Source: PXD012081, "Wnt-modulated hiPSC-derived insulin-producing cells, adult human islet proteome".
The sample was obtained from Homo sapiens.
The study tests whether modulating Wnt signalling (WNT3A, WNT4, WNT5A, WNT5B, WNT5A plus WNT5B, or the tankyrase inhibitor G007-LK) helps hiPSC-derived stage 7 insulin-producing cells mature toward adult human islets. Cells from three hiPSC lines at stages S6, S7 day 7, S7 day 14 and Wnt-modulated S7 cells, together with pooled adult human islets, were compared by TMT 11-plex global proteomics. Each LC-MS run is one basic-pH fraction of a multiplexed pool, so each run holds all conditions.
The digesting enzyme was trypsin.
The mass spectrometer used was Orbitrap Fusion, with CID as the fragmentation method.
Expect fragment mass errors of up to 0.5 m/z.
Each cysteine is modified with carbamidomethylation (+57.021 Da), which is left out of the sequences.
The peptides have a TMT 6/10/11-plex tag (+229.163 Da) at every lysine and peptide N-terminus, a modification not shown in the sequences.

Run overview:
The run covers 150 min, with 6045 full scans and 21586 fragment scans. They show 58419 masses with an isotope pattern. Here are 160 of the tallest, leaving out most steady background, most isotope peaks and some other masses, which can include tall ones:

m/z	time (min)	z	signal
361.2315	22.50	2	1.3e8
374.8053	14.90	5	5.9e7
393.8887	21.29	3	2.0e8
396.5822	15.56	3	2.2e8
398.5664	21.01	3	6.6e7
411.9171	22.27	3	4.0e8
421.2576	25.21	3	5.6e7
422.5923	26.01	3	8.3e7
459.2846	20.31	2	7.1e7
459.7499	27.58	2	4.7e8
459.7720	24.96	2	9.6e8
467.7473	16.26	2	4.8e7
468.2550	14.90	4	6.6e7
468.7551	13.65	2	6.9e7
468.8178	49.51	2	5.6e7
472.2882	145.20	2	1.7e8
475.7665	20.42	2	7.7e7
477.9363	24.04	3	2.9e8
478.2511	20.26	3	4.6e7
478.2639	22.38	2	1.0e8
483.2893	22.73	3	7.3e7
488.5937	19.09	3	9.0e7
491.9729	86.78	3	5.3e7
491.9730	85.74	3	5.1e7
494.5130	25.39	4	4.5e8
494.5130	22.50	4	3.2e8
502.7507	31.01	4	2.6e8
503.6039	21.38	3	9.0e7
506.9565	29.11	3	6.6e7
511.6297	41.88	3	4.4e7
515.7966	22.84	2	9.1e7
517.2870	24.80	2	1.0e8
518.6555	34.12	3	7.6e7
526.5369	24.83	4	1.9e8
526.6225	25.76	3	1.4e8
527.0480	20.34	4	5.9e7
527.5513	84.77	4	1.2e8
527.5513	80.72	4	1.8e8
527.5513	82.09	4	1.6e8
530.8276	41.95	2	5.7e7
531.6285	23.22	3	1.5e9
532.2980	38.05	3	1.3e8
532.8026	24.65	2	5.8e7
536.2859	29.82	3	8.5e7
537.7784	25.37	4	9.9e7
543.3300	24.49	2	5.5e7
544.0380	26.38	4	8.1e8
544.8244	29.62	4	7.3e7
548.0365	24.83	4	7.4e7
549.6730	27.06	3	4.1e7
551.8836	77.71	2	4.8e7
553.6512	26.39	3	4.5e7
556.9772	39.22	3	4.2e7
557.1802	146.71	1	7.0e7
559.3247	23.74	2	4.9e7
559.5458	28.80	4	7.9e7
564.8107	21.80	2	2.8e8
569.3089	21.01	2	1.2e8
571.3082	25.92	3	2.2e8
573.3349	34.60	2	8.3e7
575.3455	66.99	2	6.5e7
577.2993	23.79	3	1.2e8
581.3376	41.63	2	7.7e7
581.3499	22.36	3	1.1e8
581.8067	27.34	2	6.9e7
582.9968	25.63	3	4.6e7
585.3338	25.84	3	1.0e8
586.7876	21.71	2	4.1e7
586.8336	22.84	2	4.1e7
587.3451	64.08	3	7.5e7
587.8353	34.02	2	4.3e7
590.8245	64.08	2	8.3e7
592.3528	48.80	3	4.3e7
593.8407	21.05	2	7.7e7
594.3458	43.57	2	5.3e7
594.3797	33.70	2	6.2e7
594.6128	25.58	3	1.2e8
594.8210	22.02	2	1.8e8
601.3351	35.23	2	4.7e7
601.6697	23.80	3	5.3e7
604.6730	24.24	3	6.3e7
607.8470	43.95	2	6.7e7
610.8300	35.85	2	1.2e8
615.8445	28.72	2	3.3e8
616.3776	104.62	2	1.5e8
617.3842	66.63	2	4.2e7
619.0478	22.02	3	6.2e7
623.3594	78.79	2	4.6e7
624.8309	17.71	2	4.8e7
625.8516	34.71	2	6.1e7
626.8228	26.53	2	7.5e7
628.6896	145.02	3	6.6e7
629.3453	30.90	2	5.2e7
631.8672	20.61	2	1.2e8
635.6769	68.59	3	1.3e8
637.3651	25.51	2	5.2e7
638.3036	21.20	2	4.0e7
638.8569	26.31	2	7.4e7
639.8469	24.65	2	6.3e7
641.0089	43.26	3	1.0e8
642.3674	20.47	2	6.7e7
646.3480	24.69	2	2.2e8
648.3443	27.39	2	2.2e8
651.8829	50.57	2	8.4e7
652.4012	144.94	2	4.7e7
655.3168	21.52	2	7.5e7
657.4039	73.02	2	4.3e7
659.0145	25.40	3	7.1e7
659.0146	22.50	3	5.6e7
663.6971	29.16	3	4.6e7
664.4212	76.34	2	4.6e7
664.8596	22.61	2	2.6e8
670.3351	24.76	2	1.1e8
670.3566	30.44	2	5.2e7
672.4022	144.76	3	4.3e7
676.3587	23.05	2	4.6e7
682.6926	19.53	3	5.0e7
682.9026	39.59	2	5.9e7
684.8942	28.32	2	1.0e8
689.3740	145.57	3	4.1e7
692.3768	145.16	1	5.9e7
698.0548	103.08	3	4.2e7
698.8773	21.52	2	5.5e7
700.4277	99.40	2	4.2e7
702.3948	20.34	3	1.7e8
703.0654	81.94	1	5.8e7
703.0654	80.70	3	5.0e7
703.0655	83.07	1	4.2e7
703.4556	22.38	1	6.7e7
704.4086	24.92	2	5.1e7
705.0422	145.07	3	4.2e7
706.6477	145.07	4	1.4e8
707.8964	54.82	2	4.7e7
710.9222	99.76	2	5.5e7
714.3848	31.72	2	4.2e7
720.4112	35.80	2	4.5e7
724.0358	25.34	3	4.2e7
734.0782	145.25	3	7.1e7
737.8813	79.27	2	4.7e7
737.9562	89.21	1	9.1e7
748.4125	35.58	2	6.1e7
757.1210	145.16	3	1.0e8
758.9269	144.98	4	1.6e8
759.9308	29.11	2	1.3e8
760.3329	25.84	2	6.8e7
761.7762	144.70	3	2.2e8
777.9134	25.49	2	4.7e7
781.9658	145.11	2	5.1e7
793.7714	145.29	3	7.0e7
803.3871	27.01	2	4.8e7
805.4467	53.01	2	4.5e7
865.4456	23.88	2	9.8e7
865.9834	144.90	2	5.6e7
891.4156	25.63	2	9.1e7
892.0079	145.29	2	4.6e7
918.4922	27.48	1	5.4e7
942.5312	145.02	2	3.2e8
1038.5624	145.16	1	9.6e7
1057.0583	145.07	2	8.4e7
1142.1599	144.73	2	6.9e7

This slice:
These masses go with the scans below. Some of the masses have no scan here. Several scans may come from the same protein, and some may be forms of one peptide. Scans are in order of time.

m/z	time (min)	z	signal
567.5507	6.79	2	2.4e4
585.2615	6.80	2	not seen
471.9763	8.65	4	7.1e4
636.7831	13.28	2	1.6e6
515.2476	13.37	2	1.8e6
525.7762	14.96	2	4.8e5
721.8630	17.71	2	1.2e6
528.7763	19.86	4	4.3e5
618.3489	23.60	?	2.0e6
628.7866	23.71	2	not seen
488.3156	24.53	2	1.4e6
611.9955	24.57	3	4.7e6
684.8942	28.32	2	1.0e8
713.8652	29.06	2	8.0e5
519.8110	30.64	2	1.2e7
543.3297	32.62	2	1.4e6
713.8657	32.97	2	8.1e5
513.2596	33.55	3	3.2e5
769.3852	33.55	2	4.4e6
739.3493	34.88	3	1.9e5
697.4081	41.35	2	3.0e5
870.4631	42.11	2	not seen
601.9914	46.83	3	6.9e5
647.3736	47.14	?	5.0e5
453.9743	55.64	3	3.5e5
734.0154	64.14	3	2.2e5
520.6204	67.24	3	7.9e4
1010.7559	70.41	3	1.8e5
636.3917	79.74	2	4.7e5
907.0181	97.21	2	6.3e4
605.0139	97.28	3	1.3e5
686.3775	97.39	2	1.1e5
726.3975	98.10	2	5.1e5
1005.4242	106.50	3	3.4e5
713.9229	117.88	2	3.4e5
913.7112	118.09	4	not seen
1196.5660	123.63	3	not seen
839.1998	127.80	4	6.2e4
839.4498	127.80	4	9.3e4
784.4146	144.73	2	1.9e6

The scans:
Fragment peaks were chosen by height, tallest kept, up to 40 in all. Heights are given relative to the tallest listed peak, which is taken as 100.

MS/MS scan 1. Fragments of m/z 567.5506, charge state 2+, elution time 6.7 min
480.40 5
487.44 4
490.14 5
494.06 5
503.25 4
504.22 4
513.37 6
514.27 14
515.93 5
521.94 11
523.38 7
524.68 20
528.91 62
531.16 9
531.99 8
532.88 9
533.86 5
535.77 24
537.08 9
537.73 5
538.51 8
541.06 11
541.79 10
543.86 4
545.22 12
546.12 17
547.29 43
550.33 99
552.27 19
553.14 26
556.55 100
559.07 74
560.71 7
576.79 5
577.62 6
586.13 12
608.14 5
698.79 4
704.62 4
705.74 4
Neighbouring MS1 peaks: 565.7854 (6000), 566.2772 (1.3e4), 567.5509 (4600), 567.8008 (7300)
Labelled peaks: none
Likeliest peptide: none found

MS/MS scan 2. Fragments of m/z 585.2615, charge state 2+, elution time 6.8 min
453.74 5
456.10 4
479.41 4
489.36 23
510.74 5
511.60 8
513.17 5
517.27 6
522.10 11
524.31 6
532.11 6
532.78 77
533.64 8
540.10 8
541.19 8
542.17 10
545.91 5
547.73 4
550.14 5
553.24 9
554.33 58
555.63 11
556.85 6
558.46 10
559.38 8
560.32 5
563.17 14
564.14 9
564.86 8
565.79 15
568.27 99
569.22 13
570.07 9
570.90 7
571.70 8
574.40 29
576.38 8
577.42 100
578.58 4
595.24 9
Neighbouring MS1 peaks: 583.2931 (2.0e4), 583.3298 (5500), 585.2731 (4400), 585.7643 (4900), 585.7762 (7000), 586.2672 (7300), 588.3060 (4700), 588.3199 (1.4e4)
Labelled peaks: none
Likeliest peptide: no reliable match

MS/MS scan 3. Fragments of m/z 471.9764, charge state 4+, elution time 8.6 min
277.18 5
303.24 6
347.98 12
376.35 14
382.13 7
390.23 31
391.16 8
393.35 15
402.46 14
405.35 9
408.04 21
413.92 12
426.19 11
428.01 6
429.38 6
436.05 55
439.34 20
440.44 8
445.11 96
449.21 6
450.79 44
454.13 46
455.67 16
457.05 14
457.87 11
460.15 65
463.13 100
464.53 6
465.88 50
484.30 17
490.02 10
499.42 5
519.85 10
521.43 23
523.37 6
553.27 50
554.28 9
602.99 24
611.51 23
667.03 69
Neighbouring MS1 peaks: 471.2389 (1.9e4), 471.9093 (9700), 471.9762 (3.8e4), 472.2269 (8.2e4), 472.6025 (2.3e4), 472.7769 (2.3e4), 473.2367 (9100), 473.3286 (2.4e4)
Labelled peaks: 303.24 y2, 390.23 y3, 553.27 y4, 277.18 y4++, 521.43 b7++, 602.99 b8++, 402.46 b8+++, 667.03 b9++, 445.11 b9+++, 499.42 b10+++, 391.16 y3 isotope, 554.28 y4 isotope
Likeliest peptide: AHYTHSDYQYSQR
Match confidence: probable
Other contenders: none

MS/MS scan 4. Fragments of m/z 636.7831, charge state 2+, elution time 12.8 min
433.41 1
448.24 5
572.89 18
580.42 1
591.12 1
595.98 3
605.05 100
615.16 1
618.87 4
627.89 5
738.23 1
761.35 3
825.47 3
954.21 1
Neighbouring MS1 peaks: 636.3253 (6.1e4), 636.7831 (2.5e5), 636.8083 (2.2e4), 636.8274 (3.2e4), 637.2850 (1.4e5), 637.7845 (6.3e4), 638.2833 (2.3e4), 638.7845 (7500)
Labelled peaks: 448.24 y3, 825.47 b5, 627.89 parent-H2O++
Likeliest peptide: DM[Oxidation]AM[Oxidation]DLCR
Match confidence: uncertain
Other contenders: none

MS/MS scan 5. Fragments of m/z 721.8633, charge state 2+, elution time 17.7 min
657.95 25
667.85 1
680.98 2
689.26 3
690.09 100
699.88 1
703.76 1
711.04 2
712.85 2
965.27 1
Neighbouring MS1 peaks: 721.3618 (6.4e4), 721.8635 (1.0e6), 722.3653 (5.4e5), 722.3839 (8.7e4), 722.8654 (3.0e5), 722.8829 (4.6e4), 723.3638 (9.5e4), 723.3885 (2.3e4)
Labelled peaks: none
Likeliest peptide: M[Oxidation]TPSSM[Oxidation]LTTGR
Match confidence: uncertain
Other contenders: none

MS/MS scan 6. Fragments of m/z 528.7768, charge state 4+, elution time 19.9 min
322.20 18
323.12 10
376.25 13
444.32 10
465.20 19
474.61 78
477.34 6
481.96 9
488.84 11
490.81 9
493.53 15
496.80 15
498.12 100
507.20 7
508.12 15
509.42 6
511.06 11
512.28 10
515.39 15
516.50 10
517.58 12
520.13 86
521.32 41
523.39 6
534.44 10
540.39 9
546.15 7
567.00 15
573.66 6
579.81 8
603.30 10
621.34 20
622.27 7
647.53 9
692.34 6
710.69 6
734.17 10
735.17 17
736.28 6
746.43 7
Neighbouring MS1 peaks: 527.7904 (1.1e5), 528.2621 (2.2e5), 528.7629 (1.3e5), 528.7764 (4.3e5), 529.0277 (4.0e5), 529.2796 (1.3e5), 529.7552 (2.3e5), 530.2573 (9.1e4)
Labelled peaks: 376.25 y1, 477.34 y2, 534.44 y3, 621.34 y4, 692.34 y5, 490.81 y7++, 567.00 b8++, 710.69 b10++, 474.61 b10+++, 746.43 b11++, 498.12 b7++ or b11+++, 622.27 y4 isotope
Likeliest peptide: GLQCLHGHCQASGTK
Match confidence: secure
Other contenders: none

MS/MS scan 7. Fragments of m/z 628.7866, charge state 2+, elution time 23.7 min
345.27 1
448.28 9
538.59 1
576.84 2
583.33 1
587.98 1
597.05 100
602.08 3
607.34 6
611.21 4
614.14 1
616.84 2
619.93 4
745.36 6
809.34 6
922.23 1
Labelled peaks: 448.28 y3, 809.34 b5, 619.93 parent-H2O++
Likeliest peptide: DM[Oxidation]AMDLCR
Match confidence: uncertain
Other contenders: DMAM[Oxidation]DLCR (uncertain)
The doubt is over which residue is modified.

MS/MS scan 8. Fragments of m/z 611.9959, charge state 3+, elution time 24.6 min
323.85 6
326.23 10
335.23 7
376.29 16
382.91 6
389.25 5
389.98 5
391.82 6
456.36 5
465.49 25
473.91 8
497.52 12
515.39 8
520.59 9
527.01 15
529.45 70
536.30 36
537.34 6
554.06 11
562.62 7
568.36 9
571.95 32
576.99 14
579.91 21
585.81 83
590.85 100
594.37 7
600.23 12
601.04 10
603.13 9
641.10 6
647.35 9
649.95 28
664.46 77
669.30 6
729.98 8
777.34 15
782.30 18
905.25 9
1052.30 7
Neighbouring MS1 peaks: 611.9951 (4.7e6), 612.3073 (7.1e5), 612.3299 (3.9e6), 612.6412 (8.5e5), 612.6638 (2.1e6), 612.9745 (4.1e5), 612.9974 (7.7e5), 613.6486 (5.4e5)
Labelled peaks: 376.29 y1, 536.30 y2, 664.46 y3, 777.34 y4, 389.25 y4++, 527.01 y6++, 568.36 b3, 669.30 b4, 335.23 b4++, 782.30 b5, 391.82 b5++, 465.49 b6++, 529.45 b7++, 585.81 b8++, 649.95 b9++, 729.98 b10++, 647.35 y3-NH3, 382.91 b5-H2O++, 456.36 b6-H2O++, 576.99 b8-H2O++, 537.34 y2 isotope
Likeliest peptide: NSHTIM[Oxidation]QIQCK
Match confidence: secure
Other contenders: none

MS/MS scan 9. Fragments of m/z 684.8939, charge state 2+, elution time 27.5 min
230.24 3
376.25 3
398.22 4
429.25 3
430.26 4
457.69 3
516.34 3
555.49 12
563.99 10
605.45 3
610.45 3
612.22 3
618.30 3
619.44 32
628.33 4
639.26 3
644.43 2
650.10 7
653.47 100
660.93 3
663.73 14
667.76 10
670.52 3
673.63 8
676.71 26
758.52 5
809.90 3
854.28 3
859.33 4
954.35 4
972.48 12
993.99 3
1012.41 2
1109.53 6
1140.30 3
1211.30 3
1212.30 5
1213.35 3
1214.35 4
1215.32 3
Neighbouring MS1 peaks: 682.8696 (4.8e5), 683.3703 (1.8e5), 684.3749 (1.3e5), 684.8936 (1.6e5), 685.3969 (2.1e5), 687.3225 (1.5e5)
Labelled peaks: 429.25 b3, 516.34 b4, 676.71 parent-NH3++
Likeliest peptide: GAASPTQAALPR
Match confidence: uncertain
Other contenders: none

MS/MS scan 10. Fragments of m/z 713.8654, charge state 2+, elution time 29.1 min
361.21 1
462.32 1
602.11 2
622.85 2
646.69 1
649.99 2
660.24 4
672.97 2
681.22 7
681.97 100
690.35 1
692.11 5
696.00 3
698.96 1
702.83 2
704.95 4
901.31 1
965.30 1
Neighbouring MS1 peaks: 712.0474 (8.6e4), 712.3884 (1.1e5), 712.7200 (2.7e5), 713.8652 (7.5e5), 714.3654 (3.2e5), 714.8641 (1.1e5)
Labelled peaks: 704.95 parent-H2O++
Likeliest peptide: MTPSSM[Oxidation]LTTGR
Match confidence: probable
Other contenders: none

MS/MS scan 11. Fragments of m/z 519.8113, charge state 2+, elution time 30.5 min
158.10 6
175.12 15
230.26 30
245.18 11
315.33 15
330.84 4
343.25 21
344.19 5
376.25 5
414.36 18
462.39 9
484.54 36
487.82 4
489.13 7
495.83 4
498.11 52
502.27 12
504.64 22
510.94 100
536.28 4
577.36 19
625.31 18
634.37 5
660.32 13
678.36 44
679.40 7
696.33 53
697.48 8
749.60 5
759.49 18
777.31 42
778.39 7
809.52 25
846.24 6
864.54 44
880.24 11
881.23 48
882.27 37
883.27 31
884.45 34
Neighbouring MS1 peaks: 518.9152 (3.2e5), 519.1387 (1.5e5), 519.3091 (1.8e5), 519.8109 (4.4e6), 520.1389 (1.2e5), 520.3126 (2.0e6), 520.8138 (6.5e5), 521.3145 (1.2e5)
Labelled peaks: 175.12 y1, 462.39 y4, 625.31 y5, 696.33 y6, 343.25 b1, 414.36 b2, 577.36 b3, 678.36 b4, 864.54 b6, 158.10 y1-NH3, 245.18 y2-NH3, 660.32 b4-H2O, 759.49 b5-H2O, 315.33 a1, 510.94 parent-H2O++, 697.48 y6 isotope
Likeliest peptide: LAYTVSR
Match confidence: secure
Other contenders: none

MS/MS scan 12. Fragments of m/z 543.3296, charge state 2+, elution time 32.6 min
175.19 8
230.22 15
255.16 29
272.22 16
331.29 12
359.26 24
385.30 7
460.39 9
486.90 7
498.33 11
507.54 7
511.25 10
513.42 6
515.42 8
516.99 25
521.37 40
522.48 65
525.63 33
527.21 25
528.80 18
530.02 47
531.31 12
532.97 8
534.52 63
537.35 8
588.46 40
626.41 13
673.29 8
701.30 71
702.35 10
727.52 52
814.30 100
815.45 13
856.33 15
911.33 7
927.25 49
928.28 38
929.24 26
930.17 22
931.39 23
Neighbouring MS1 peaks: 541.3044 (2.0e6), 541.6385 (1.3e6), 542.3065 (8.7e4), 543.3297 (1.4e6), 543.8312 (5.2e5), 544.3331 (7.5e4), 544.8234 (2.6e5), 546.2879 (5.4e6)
Labelled peaks: 175.19 y1, 272.22 y2, 385.30 y3, 498.33 y4, 626.41 y5, 727.52 y6, 359.26 b1, 460.39 b2, 588.46 b3, 701.30 b4, 255.16 y2-NH3, 331.29 a1, 534.52 parent-H2O++, 702.35 b4 isotope
Likeliest peptide: ETQILPR
Match confidence: secure
Other contenders: none

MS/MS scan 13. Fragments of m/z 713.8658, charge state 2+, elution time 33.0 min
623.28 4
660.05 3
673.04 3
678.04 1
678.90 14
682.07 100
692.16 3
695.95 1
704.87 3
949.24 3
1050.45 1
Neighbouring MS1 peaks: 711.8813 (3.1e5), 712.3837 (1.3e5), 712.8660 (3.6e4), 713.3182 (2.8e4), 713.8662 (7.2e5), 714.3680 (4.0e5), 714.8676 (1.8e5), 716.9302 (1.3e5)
Labelled peaks: 949.24 y9, 660.05 y6-H2O, 704.87 parent-H2O++
Likeliest peptide: M[Oxidation]TPSSMLTTGR
Match confidence: probable
Other contenders: none

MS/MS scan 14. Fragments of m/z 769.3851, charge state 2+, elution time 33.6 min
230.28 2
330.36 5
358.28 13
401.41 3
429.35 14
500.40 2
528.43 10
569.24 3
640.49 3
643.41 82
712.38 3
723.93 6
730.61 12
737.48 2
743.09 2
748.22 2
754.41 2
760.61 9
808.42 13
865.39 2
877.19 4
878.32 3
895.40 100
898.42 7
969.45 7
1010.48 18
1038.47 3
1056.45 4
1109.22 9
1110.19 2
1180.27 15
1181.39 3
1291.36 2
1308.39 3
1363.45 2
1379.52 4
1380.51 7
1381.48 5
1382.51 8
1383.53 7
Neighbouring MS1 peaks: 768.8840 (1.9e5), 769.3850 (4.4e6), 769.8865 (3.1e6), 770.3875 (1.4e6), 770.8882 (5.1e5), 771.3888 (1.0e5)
Labelled peaks: 569.24 y4, 640.49 y5, 808.42 y7, 895.40 y8, 1010.48 y9, 1109.22 y10, 1180.27 y11, 358.28 b1, 429.35 b2, 528.43 b3, 643.41 b4, 730.61 b5, 898.42 b7, 969.45 b8, 1056.45 b9, 712.38 b5-H2O, 1038.47 b9-H2O, 330.36 a1, 401.41 a2, 500.40 a3, 760.61 parent-H2O++, 1110.19 y10 isotope, 1181.39 y11 isotope
Likeliest peptide: QAVDSPAASFCR
Match confidence: secure
Other contenders: none

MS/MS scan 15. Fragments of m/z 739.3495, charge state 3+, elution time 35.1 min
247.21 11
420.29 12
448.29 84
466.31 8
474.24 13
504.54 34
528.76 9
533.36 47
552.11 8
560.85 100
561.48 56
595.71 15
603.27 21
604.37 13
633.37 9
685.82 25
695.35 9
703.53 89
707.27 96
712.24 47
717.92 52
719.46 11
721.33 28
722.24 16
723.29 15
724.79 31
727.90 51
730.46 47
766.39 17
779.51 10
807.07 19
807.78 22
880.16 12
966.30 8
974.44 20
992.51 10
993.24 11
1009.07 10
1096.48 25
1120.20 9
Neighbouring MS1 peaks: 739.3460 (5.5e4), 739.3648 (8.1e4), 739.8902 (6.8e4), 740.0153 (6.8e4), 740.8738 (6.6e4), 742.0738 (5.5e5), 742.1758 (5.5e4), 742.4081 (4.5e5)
Labelled peaks: 474.24 y4, 603.27 y5, 766.39 y6, 1096.48 y9, 719.46 y12++, 779.51 b5, 560.85 b8++, 807.78 b12++, 993.24 b15++, 533.36 a3
Likeliest peptide: ALM[Oxidation]AM[Oxidation]NNLSENYENQGR
Match confidence: secure
Other contenders: none

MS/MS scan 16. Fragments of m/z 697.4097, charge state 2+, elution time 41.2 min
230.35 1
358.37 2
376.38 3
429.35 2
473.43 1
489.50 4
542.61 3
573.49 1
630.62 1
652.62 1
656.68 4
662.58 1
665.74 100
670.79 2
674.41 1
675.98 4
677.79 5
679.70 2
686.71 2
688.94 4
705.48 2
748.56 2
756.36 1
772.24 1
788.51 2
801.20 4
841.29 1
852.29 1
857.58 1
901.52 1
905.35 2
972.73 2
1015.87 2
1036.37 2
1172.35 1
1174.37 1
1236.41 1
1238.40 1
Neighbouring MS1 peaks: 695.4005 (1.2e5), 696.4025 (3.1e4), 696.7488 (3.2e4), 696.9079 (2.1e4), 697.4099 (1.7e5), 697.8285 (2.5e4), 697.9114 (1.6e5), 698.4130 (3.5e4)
Labelled peaks: 376.38 y1, 489.50 y2, 542.61 b3
Likeliest peptide: QALM[Oxidation]SELK
Match confidence: probable
Other contenders: none

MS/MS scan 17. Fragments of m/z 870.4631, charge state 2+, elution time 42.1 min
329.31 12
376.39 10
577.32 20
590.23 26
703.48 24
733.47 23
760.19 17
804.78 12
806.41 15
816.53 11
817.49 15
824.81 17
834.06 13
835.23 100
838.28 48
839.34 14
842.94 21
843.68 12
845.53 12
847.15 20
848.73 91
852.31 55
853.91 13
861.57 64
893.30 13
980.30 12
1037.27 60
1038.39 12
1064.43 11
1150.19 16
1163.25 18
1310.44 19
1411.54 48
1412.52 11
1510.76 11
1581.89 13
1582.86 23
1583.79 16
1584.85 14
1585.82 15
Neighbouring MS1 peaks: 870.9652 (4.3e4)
Labelled peaks: 577.32 y3, 733.47 y5, 893.30 y6, 980.30 y7, 1037.27 y8, 1150.19 y9, 1310.44 y10, 1411.54 y11, 590.23 b3, 760.19 b5, 847.15 b6, 1064.43 b8, 1163.25 b9, 861.57 parent-H2O++, 1038.39 y8 isotope, 1412.52 y11 isotope
Likeliest peptide: VTCIGSCGVSNK
Match confidence: secure
Other contenders: none

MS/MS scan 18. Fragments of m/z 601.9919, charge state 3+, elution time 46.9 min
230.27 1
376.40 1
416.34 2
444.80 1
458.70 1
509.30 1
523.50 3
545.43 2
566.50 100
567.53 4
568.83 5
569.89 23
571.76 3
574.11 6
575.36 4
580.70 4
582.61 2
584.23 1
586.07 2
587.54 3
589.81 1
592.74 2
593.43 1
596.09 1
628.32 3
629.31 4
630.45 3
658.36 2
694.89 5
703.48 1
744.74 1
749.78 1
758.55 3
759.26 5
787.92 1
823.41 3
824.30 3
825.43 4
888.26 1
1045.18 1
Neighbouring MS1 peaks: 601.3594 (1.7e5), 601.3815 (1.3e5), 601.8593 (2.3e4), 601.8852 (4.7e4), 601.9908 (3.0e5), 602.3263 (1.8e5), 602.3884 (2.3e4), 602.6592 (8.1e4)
Labelled peaks: 545.43 y4, 523.50 b6++, 574.11 b7++, 694.89 b9++
Likeliest peptide: LRQCEETIEQLR
Match confidence: secure
Other contenders: none

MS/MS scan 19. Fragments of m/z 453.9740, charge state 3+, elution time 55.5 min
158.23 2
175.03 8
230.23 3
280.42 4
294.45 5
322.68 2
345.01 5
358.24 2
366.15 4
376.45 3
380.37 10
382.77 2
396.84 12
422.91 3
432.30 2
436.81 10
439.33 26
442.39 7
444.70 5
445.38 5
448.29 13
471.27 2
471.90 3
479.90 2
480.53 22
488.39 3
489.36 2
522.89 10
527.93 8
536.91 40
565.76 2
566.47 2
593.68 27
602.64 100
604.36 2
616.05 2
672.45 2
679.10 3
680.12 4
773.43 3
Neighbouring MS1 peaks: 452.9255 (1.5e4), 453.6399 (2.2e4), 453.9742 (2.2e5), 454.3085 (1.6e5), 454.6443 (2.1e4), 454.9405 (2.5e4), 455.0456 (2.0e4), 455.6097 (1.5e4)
Labelled peaks: 175.03 y1, 488.39 y4, 672.45 y6, 773.43 y7, 380.37 b3++, 436.81 b4++, 480.53 b5++, 536.91 b6++, 593.68 b7++, 448.29 parent-H2O+++
Likeliest peptide: KTAISLLR
Match confidence: secure
Other contenders: none

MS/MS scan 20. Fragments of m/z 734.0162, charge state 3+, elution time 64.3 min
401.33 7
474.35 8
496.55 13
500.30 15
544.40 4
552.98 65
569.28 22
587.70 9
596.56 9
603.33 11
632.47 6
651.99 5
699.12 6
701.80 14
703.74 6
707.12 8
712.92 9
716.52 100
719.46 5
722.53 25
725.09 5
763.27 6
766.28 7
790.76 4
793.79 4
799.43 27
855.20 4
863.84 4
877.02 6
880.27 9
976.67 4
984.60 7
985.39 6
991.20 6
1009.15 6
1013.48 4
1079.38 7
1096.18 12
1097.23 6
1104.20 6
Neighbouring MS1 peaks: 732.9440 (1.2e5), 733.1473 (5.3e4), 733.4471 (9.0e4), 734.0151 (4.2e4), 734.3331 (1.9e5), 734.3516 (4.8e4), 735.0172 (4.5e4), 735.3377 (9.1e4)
Against scan 15, this peptide measures about 16.00 Da lighter. Recurring here: that scan's y4, y5, y6, y9 and y12++. Moved by the same mass, divided by the ion's charge: that scan's b5 to 763.27, b8++ to 552.98, b12++ to 799.43.
Labelled peaks: 474.35 y4, 603.33 y5, 766.28 y6, 880.27 y7, 1009.15 y8, 1096.18 y9, 719.46 y12++, 763.27 b5, 552.98 b8++, 799.43 b12++, 863.84 b13++, 1013.48 b16++, 587.70 b9-H2O++ or b9-NH3++, 1097.23 y9 isotope
Likeliest peptide: ALM[Oxidation]AMNNLSENYENQGR
Match confidence: probable
Other contenders: ALMAM[Oxidation]NNLSENYENQGR (outside chance)
The doubt is over which residue is modified.

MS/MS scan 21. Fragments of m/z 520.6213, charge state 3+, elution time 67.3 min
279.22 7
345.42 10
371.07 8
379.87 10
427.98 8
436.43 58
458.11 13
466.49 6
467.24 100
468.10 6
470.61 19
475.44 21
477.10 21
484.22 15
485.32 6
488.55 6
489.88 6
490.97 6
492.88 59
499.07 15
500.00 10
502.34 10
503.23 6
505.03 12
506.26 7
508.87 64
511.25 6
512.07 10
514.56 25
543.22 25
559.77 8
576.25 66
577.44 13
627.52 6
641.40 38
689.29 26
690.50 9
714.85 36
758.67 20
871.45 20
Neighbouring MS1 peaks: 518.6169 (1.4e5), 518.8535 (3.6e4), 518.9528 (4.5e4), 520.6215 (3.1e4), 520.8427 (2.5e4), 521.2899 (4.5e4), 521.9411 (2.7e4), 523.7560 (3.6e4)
Labelled peaks: 475.44 y3, 576.25 y4, 689.29 y5, 345.42 y5++, 502.34 y8++, 379.87 b5++, 871.45 b6, 436.43 b6++, 492.88 b7++, 543.22 b8++, 458.11 y3-NH3, 514.56 parent-H2O+++, 577.44 y4 isotope
Likeliest peptide: NVNSNLITWNR
Match confidence: secure
Other contenders: none

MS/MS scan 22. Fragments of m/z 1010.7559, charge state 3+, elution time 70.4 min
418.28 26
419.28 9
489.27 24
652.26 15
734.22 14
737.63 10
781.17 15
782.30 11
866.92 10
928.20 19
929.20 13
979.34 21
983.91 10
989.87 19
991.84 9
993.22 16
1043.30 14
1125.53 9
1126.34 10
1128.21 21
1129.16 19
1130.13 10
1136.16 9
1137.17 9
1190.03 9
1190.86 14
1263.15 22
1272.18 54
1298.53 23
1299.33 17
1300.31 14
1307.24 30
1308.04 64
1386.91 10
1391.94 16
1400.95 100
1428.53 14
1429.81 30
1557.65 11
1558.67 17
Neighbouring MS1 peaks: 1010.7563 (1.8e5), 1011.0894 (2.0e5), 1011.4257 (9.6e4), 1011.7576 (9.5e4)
Labelled peaks: 418.28 y3, 489.27 y4, 652.26 y5, 781.17 y6, 928.20 y7, 1128.21 y9, 737.63 y12++, 991.84 y16++, 734.22 b4, 1557.65 b13, 1125.53 b19++, 1190.03 b20++, 1307.24 b22++, 1428.53 b12 or b24++, 419.28 y3 isotope, 929.20 y7 isotope, 1129.16 y9 isotope
Likeliest peptide: CSQEGGGSGSYEEGCQSLM[Oxidation]EYAWGR
Match confidence: secure
Other contenders: none

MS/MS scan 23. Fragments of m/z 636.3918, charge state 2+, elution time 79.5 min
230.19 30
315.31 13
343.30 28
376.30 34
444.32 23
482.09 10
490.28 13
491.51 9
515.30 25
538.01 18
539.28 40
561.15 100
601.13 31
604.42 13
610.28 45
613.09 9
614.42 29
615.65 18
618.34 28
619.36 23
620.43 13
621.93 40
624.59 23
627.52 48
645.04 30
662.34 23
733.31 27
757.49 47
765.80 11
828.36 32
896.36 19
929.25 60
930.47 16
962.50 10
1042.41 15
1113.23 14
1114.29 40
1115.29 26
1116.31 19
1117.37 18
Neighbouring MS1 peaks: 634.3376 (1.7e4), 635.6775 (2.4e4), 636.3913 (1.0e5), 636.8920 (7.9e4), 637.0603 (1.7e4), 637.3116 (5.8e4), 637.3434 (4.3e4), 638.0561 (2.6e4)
Labelled peaks: 376.30 y1, 539.28 y2, 610.28 y3, 757.49 y4, 828.36 y5, 929.25 y6, 343.30 b1, 444.32 b2, 515.30 b3, 662.34 b4, 733.31 b5, 896.36 b6, 315.31 a1, 627.52 parent-H2O++
Likeliest peptide: LTAFAYK
Match confidence: secure
Other contenders: none

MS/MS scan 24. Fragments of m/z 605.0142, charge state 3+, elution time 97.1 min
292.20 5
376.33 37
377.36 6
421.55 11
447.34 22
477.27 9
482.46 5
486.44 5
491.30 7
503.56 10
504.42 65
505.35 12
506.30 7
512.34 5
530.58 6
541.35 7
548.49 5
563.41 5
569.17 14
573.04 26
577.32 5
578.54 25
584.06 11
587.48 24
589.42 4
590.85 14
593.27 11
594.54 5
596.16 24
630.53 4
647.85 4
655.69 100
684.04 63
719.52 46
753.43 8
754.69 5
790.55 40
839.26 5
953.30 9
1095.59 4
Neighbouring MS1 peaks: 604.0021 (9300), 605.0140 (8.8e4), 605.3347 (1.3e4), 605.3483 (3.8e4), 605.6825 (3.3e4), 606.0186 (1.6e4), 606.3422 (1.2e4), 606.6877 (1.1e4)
Labelled peaks: 376.33 y1, 447.34 y2, 504.42 y3, 512.34 y7++, 790.55 b5, 477.27 b6++, 541.35 b7++, 655.69 b9++, 684.04 b10++, 719.52 b11++, 486.44 y3-H2O, 503.56 y7-H2O++, 377.36 y1 isotope, 505.35 y3 isotope
Likeliest peptide: YLQGVYQEVGAK
Match confidence: secure
Other contenders: none

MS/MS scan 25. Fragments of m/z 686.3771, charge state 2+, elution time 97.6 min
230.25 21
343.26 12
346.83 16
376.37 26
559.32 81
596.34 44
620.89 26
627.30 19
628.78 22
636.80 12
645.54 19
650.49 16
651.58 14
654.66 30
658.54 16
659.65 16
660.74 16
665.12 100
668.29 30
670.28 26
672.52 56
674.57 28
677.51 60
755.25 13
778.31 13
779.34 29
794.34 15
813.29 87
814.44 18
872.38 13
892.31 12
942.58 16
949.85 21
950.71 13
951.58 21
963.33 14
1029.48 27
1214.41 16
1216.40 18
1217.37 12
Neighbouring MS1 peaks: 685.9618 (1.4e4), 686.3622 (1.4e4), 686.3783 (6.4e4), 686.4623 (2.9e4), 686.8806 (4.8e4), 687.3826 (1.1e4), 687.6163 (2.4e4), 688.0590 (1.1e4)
Labelled peaks: 650.49 y6, 813.29 y7, 1029.48 y9, 343.26 b1, 559.32 b3, 779.34 b5, 892.31 b6, 963.33 b7, 677.51 parent-H2O++, 814.44 y7 isotope
Likeliest peptide: ITDYGLASFR
Match confidence: secure
Other contenders: none

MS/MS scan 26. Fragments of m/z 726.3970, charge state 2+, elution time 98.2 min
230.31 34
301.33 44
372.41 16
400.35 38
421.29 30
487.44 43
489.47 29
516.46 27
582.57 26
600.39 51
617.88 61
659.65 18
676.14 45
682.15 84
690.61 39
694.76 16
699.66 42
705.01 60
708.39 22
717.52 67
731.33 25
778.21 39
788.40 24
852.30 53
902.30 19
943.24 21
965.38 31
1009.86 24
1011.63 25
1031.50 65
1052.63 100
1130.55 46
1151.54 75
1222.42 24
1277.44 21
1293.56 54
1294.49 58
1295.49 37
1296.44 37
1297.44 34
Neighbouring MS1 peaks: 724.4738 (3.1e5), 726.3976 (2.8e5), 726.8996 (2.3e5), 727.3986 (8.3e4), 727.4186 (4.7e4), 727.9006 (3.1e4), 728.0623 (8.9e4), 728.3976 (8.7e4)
Labelled peaks: 421.29 y3, 852.30 y7, 965.38 y8, 1052.63 y9, 1151.54 y10, 301.33 b1, 400.35 b2, 487.44 b3, 600.39 b4, 731.33 b5, 788.40 b6, 902.30 b7, 1031.50 b8, 1130.55 b9, 1277.44 b10, 582.57 b4-H2O, 372.41 a2, 717.52 parent-H2O++
Likeliest peptide: AVSIMGNEVFR
Match confidence: secure
Other contenders: none

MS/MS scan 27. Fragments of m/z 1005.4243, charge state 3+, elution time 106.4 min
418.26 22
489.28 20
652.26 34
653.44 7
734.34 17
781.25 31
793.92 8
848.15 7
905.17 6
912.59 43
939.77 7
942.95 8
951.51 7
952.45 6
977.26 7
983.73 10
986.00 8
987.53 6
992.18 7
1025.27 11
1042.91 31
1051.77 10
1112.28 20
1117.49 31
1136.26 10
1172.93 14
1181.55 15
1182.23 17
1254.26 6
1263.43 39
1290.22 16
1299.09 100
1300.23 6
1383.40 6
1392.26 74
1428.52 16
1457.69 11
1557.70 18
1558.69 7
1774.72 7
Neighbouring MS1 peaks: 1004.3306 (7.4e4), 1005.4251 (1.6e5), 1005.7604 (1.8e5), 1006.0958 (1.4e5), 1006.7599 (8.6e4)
Against scan 22, the neutral mass is about 15.99 Da lighter. Shared peaks include scan 22's b4, b13, y3, y4, y5 and y6. Moved by the same mass, divided by the ion's charge: scan 22's b19++ to 1117.49, b20++ to 1182.23, b22++ to 1299.09, y7 to 912.59, y16++ to 983.73.
Labelled peaks: 418.26 y3, 489.28 y4, 652.26 y5, 781.25 y6, 912.59 y7, 1025.27 y8, 1457.69 y12, 793.92 y13++, 939.77 y15++, 983.73 y16++, 734.34 b4, 848.15 b6, 905.17 b7, 992.18 b8, 1136.26 b10, 1428.52 b12, 1557.70 b13, 1774.72 b15, 1051.77 b18++, 1117.49 b19++, 1182.23 b20++, 1263.43 b21++, 1299.09 b22++, 1392.26 b23++, 942.95 b16-H2O++, 1042.91 b18-H2O++, 1172.93 b20-H2O++, 1290.22 b22-H2O++, 1112.28 y9 or y20++, 653.44 y5 isotope, 1558.69 b13 isotope
Likeliest peptide: CSQEGGGSGSYEEGCQSLMEYAWGR
Match confidence: secure
Other contenders: none

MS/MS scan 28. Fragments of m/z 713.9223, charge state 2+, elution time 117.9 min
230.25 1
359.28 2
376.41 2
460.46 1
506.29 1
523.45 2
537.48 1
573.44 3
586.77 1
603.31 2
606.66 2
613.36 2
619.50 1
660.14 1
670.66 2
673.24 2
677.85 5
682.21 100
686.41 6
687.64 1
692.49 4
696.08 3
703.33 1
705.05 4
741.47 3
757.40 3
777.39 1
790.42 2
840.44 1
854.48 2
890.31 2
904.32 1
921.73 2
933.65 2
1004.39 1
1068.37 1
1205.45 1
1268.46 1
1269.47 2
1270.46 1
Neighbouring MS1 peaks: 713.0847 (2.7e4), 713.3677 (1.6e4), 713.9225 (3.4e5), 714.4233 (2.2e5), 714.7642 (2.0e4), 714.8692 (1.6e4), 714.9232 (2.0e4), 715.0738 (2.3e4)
Labelled peaks: 741.47 y4, 573.44 b3, 686.41 b4, 757.40 b5, 705.05 parent-H2O++
Likeliest peptide: ETLLAM[Oxidation]FK
Match confidence: probable
Other contenders: none

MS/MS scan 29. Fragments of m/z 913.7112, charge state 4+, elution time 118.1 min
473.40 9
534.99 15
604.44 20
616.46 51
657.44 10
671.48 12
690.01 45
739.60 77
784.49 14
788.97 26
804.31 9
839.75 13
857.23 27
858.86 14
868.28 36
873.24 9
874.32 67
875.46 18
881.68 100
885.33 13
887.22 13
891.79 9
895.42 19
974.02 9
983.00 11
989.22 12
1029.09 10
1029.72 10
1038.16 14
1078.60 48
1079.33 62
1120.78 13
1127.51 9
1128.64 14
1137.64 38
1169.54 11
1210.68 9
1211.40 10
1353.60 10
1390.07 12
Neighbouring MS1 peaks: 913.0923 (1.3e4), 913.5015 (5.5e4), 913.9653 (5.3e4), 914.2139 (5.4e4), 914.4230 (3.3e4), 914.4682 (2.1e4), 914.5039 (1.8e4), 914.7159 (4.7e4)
Labelled peaks: 874.32 y6, 616.46 y7++, 690.01 y8++, 739.60 y9++, 788.97 y10++, 839.75 y11++, 868.28 y12++, 983.00 y14++, 804.31 b6, 1137.64 b20++, 1211.40 b21++, 1390.07 b22++, 1079.33 b19-H2O++, 1128.64 b20-H2O++, 974.02 y23+++ or y14-H2O++, 875.46 y6 isotope
Likeliest peptide: TEDGTANAGSDYEFTEGTVVFKPGDTQK
Match confidence: probable
Other contenders: none

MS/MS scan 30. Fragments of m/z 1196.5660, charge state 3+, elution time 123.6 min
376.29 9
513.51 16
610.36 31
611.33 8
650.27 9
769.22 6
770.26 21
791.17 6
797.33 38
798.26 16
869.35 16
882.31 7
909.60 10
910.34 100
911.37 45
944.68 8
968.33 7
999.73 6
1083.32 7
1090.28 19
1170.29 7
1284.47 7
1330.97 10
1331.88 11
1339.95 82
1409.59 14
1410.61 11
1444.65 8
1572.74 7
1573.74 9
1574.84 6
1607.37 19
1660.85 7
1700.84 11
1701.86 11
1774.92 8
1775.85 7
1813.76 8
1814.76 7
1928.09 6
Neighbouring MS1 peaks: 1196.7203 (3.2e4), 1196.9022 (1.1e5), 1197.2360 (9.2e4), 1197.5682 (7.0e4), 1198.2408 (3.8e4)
Labelled peaks: 376.29 y1, 513.51 y2, 610.36 y3, 770.26 y4, 869.35 y5, 968.33 y6, 1083.32 y7, 1284.47 y9, 1444.65 y10, 1573.74 y11, 1660.85 y12, 1774.92 y13, 944.68 y14++, 1090.28 y16++, 1339.95 y21++, 650.27 b3, 797.33 b4, 910.34 b5, 1572.74 b11, 1700.84 b12, 1813.76 b13, 1928.09 b14, 769.22 a4, 882.31 a5, 1330.97 y21-H2O++ or y21-NH3++, 1409.59 b10 or b22++, 611.33 y3 isotope, 798.26 b4 isotope, 911.37 b5 isotope, 1574.84 y11 isotope, 1701.86 b12 isotope, 1775.85 y13 isotope, 1814.76 b13 isotope
Likeliest peptide: EQYFIPGTEDYQLNSECNSDVVCPHK
Match confidence: secure
Other contenders: none

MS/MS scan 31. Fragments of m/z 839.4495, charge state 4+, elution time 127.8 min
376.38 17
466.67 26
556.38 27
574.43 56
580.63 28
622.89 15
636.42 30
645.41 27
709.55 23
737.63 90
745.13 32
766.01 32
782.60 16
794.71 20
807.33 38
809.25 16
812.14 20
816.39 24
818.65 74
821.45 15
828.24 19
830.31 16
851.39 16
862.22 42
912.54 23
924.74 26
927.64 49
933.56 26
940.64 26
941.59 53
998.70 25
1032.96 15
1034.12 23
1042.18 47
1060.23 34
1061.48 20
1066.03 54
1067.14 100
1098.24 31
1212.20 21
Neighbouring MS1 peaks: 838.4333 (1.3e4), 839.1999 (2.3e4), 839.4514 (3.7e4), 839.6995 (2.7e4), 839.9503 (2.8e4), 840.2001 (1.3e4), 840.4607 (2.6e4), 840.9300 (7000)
Labelled peaks: 376.38 y1, 574.43 y3, 466.67 y4++, 580.63 y6++, 709.55 y8++, 745.13 y9++, 818.65 y10++, 862.22 y11++, 912.54 y12++, 998.70 y14++, 1042.18 y15++, 636.42 b6++, 737.63 b8++, 766.01 b9++, 816.39 b10++, 933.56 b12++, 1098.24 b15++, 1212.20 b17++, 927.64 b18+++, 924.74 b12-H2O++, 556.38 b5++ or y3-H2O, 807.33 b10-H2O++ or a3, 851.39 b11-NH3++ or b11-H2O++
Likeliest peptide: KFTFECSDGTSFAEEVEKPTK selected as M+1
Match confidence: secure
Other contenders: none

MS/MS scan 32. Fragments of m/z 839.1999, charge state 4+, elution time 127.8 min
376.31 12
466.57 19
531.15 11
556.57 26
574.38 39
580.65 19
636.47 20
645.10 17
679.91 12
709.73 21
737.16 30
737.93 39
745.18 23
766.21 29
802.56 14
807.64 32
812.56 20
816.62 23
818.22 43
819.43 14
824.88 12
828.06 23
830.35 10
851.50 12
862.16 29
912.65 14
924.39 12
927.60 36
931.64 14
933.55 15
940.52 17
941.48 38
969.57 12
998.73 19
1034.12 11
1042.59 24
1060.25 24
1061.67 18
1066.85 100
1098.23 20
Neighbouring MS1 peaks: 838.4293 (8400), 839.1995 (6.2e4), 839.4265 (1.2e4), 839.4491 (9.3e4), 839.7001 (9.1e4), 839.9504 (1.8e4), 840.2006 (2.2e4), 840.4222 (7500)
Labelled peaks: 376.31 y1, 574.38 y3, 931.64 y4, 466.57 y4++, 580.65 y6++, 645.10 y7++, 745.18 y9++, 818.22 y10++, 862.16 y11++, 912.65 y12++, 941.48 y13++, 998.73 y14++, 556.57 b5++, 636.47 b6++, 679.91 b7++, 766.21 b9++, 816.62 b10++, 933.55 b12++, 1098.23 b15++, 927.60 b18+++, 807.64 a3
Likeliest peptide: KFTFECSDGTSFAEEVEKPTK
Match confidence: secure
Other contenders: none

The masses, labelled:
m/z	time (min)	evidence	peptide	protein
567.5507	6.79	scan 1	unknown	-
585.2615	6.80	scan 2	unknown	-
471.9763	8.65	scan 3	AHYTHSDYQYSQR	PKP2
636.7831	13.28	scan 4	DM[Oxidation]AM[Oxidation]DLCR (uncertain)	PLOD3, if the peptide is right
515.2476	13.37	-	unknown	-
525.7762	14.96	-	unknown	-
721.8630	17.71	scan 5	M[Oxidation]TPSSM[Oxidation]LTTGR (uncertain)	DUSP12, if the peptide is right
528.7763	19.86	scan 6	GLQCLHGHCQASGTK	SLIT1
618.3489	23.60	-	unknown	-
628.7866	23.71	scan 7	DM[Oxidation]AMDLCR (site uncertain)	PLOD3
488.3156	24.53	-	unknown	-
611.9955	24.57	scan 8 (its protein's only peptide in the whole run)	NSHTIM[Oxidation]QIQCK	PIK3CA (rests on one peptide)
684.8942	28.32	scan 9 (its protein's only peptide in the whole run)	GAASPTQAALPR (uncertain)	RADIL, if the peptide is right (rests on one peptide)
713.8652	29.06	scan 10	MTPSSM[Oxidation]LTTGR	DUSP12
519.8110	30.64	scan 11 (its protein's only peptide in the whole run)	LAYTVSR	NNAT (rests on one peptide)
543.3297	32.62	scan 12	ETQILPR	VPS13C
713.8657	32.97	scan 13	M[Oxidation]TPSSMLTTGR	DUSP12
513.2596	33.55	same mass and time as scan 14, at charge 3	QAVDSPAASFCR	NOL6
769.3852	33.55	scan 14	QAVDSPAASFCR	NOL6
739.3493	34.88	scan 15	ALM[Oxidation]AM[Oxidation]NNLSENYENQGR	ARMCX2
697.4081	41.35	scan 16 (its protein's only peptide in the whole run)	QALM[Oxidation]SELK	PDGFRA (or a close relative) (rests on one peptide)
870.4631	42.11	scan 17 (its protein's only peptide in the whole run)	VTCIGSCGVSNK	ARRDC1 (rests on one peptide)
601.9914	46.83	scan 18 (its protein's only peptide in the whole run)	LRQCEETIEQLR	ZCCHC8 (rests on one peptide)
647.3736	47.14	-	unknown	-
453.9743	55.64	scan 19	KTAISLLR	PKP2
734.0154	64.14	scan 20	ALM[Oxidation]AMNNLSENYENQGR (site uncertain)	ARMCX2
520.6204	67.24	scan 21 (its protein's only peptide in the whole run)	NVNSNLITWNR	TRIP13 (rests on one peptide)
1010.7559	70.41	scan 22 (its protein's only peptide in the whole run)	CSQEGGGSGSYEEGCQSLM[Oxidation]EYAWGR	PERP (rests on one peptide)
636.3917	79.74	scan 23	LTAFAYK	DNAJC16
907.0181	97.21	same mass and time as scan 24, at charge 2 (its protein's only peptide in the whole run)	YLQGVYQEVGAK	PWWP3A (rests on one peptide)
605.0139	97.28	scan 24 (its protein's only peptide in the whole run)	YLQGVYQEVGAK	PWWP3A (rests on one peptide)
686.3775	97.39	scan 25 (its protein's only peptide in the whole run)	ITDYGLASFR	NPR2 (rests on one peptide)
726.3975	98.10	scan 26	AVSIMGNEVFR	VPS13C
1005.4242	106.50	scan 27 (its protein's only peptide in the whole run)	CSQEGGGSGSYEEGCQSLMEYAWGR	PERP (rests on one peptide)
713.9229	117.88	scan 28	ETLLAM[Oxidation]FK	TARS1
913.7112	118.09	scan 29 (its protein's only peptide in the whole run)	TEDGTANAGSDYEFTEGTVVFKPGDTQK	SLC8A1 (rests on one peptide)
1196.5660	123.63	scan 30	EQYFIPGTEDYQLNSECNSDVVCPHK	SLIT1
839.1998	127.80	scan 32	KFTFECSDGTSFAEEVEKPTK	SLIT1
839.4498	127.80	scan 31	KFTFECSDGTSFAEEVEKPTK selected as M+1	SLIT1
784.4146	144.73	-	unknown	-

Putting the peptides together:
- Scans 3 and 19: 2 peptides of Plakophilin-2 (PKP2, Q99959). These scans cover residues 159-171 and 747-754 of its 881 residues.
- Scans 6, 30, 31 and 32: 3 peptides of Slit homolog 1 protein (SLIT1, O75093). These scans cover residues 491-516, 1424-1438 and 1507-1527 of its 1534 residues.
- Scans 12 and 26: 2 peptides of Intermembrane lipid transfer protein VPS13C (VPS13C, Q709C8). These scans cover residues 1146-1156 and 2078-2084 of its 3753 residues.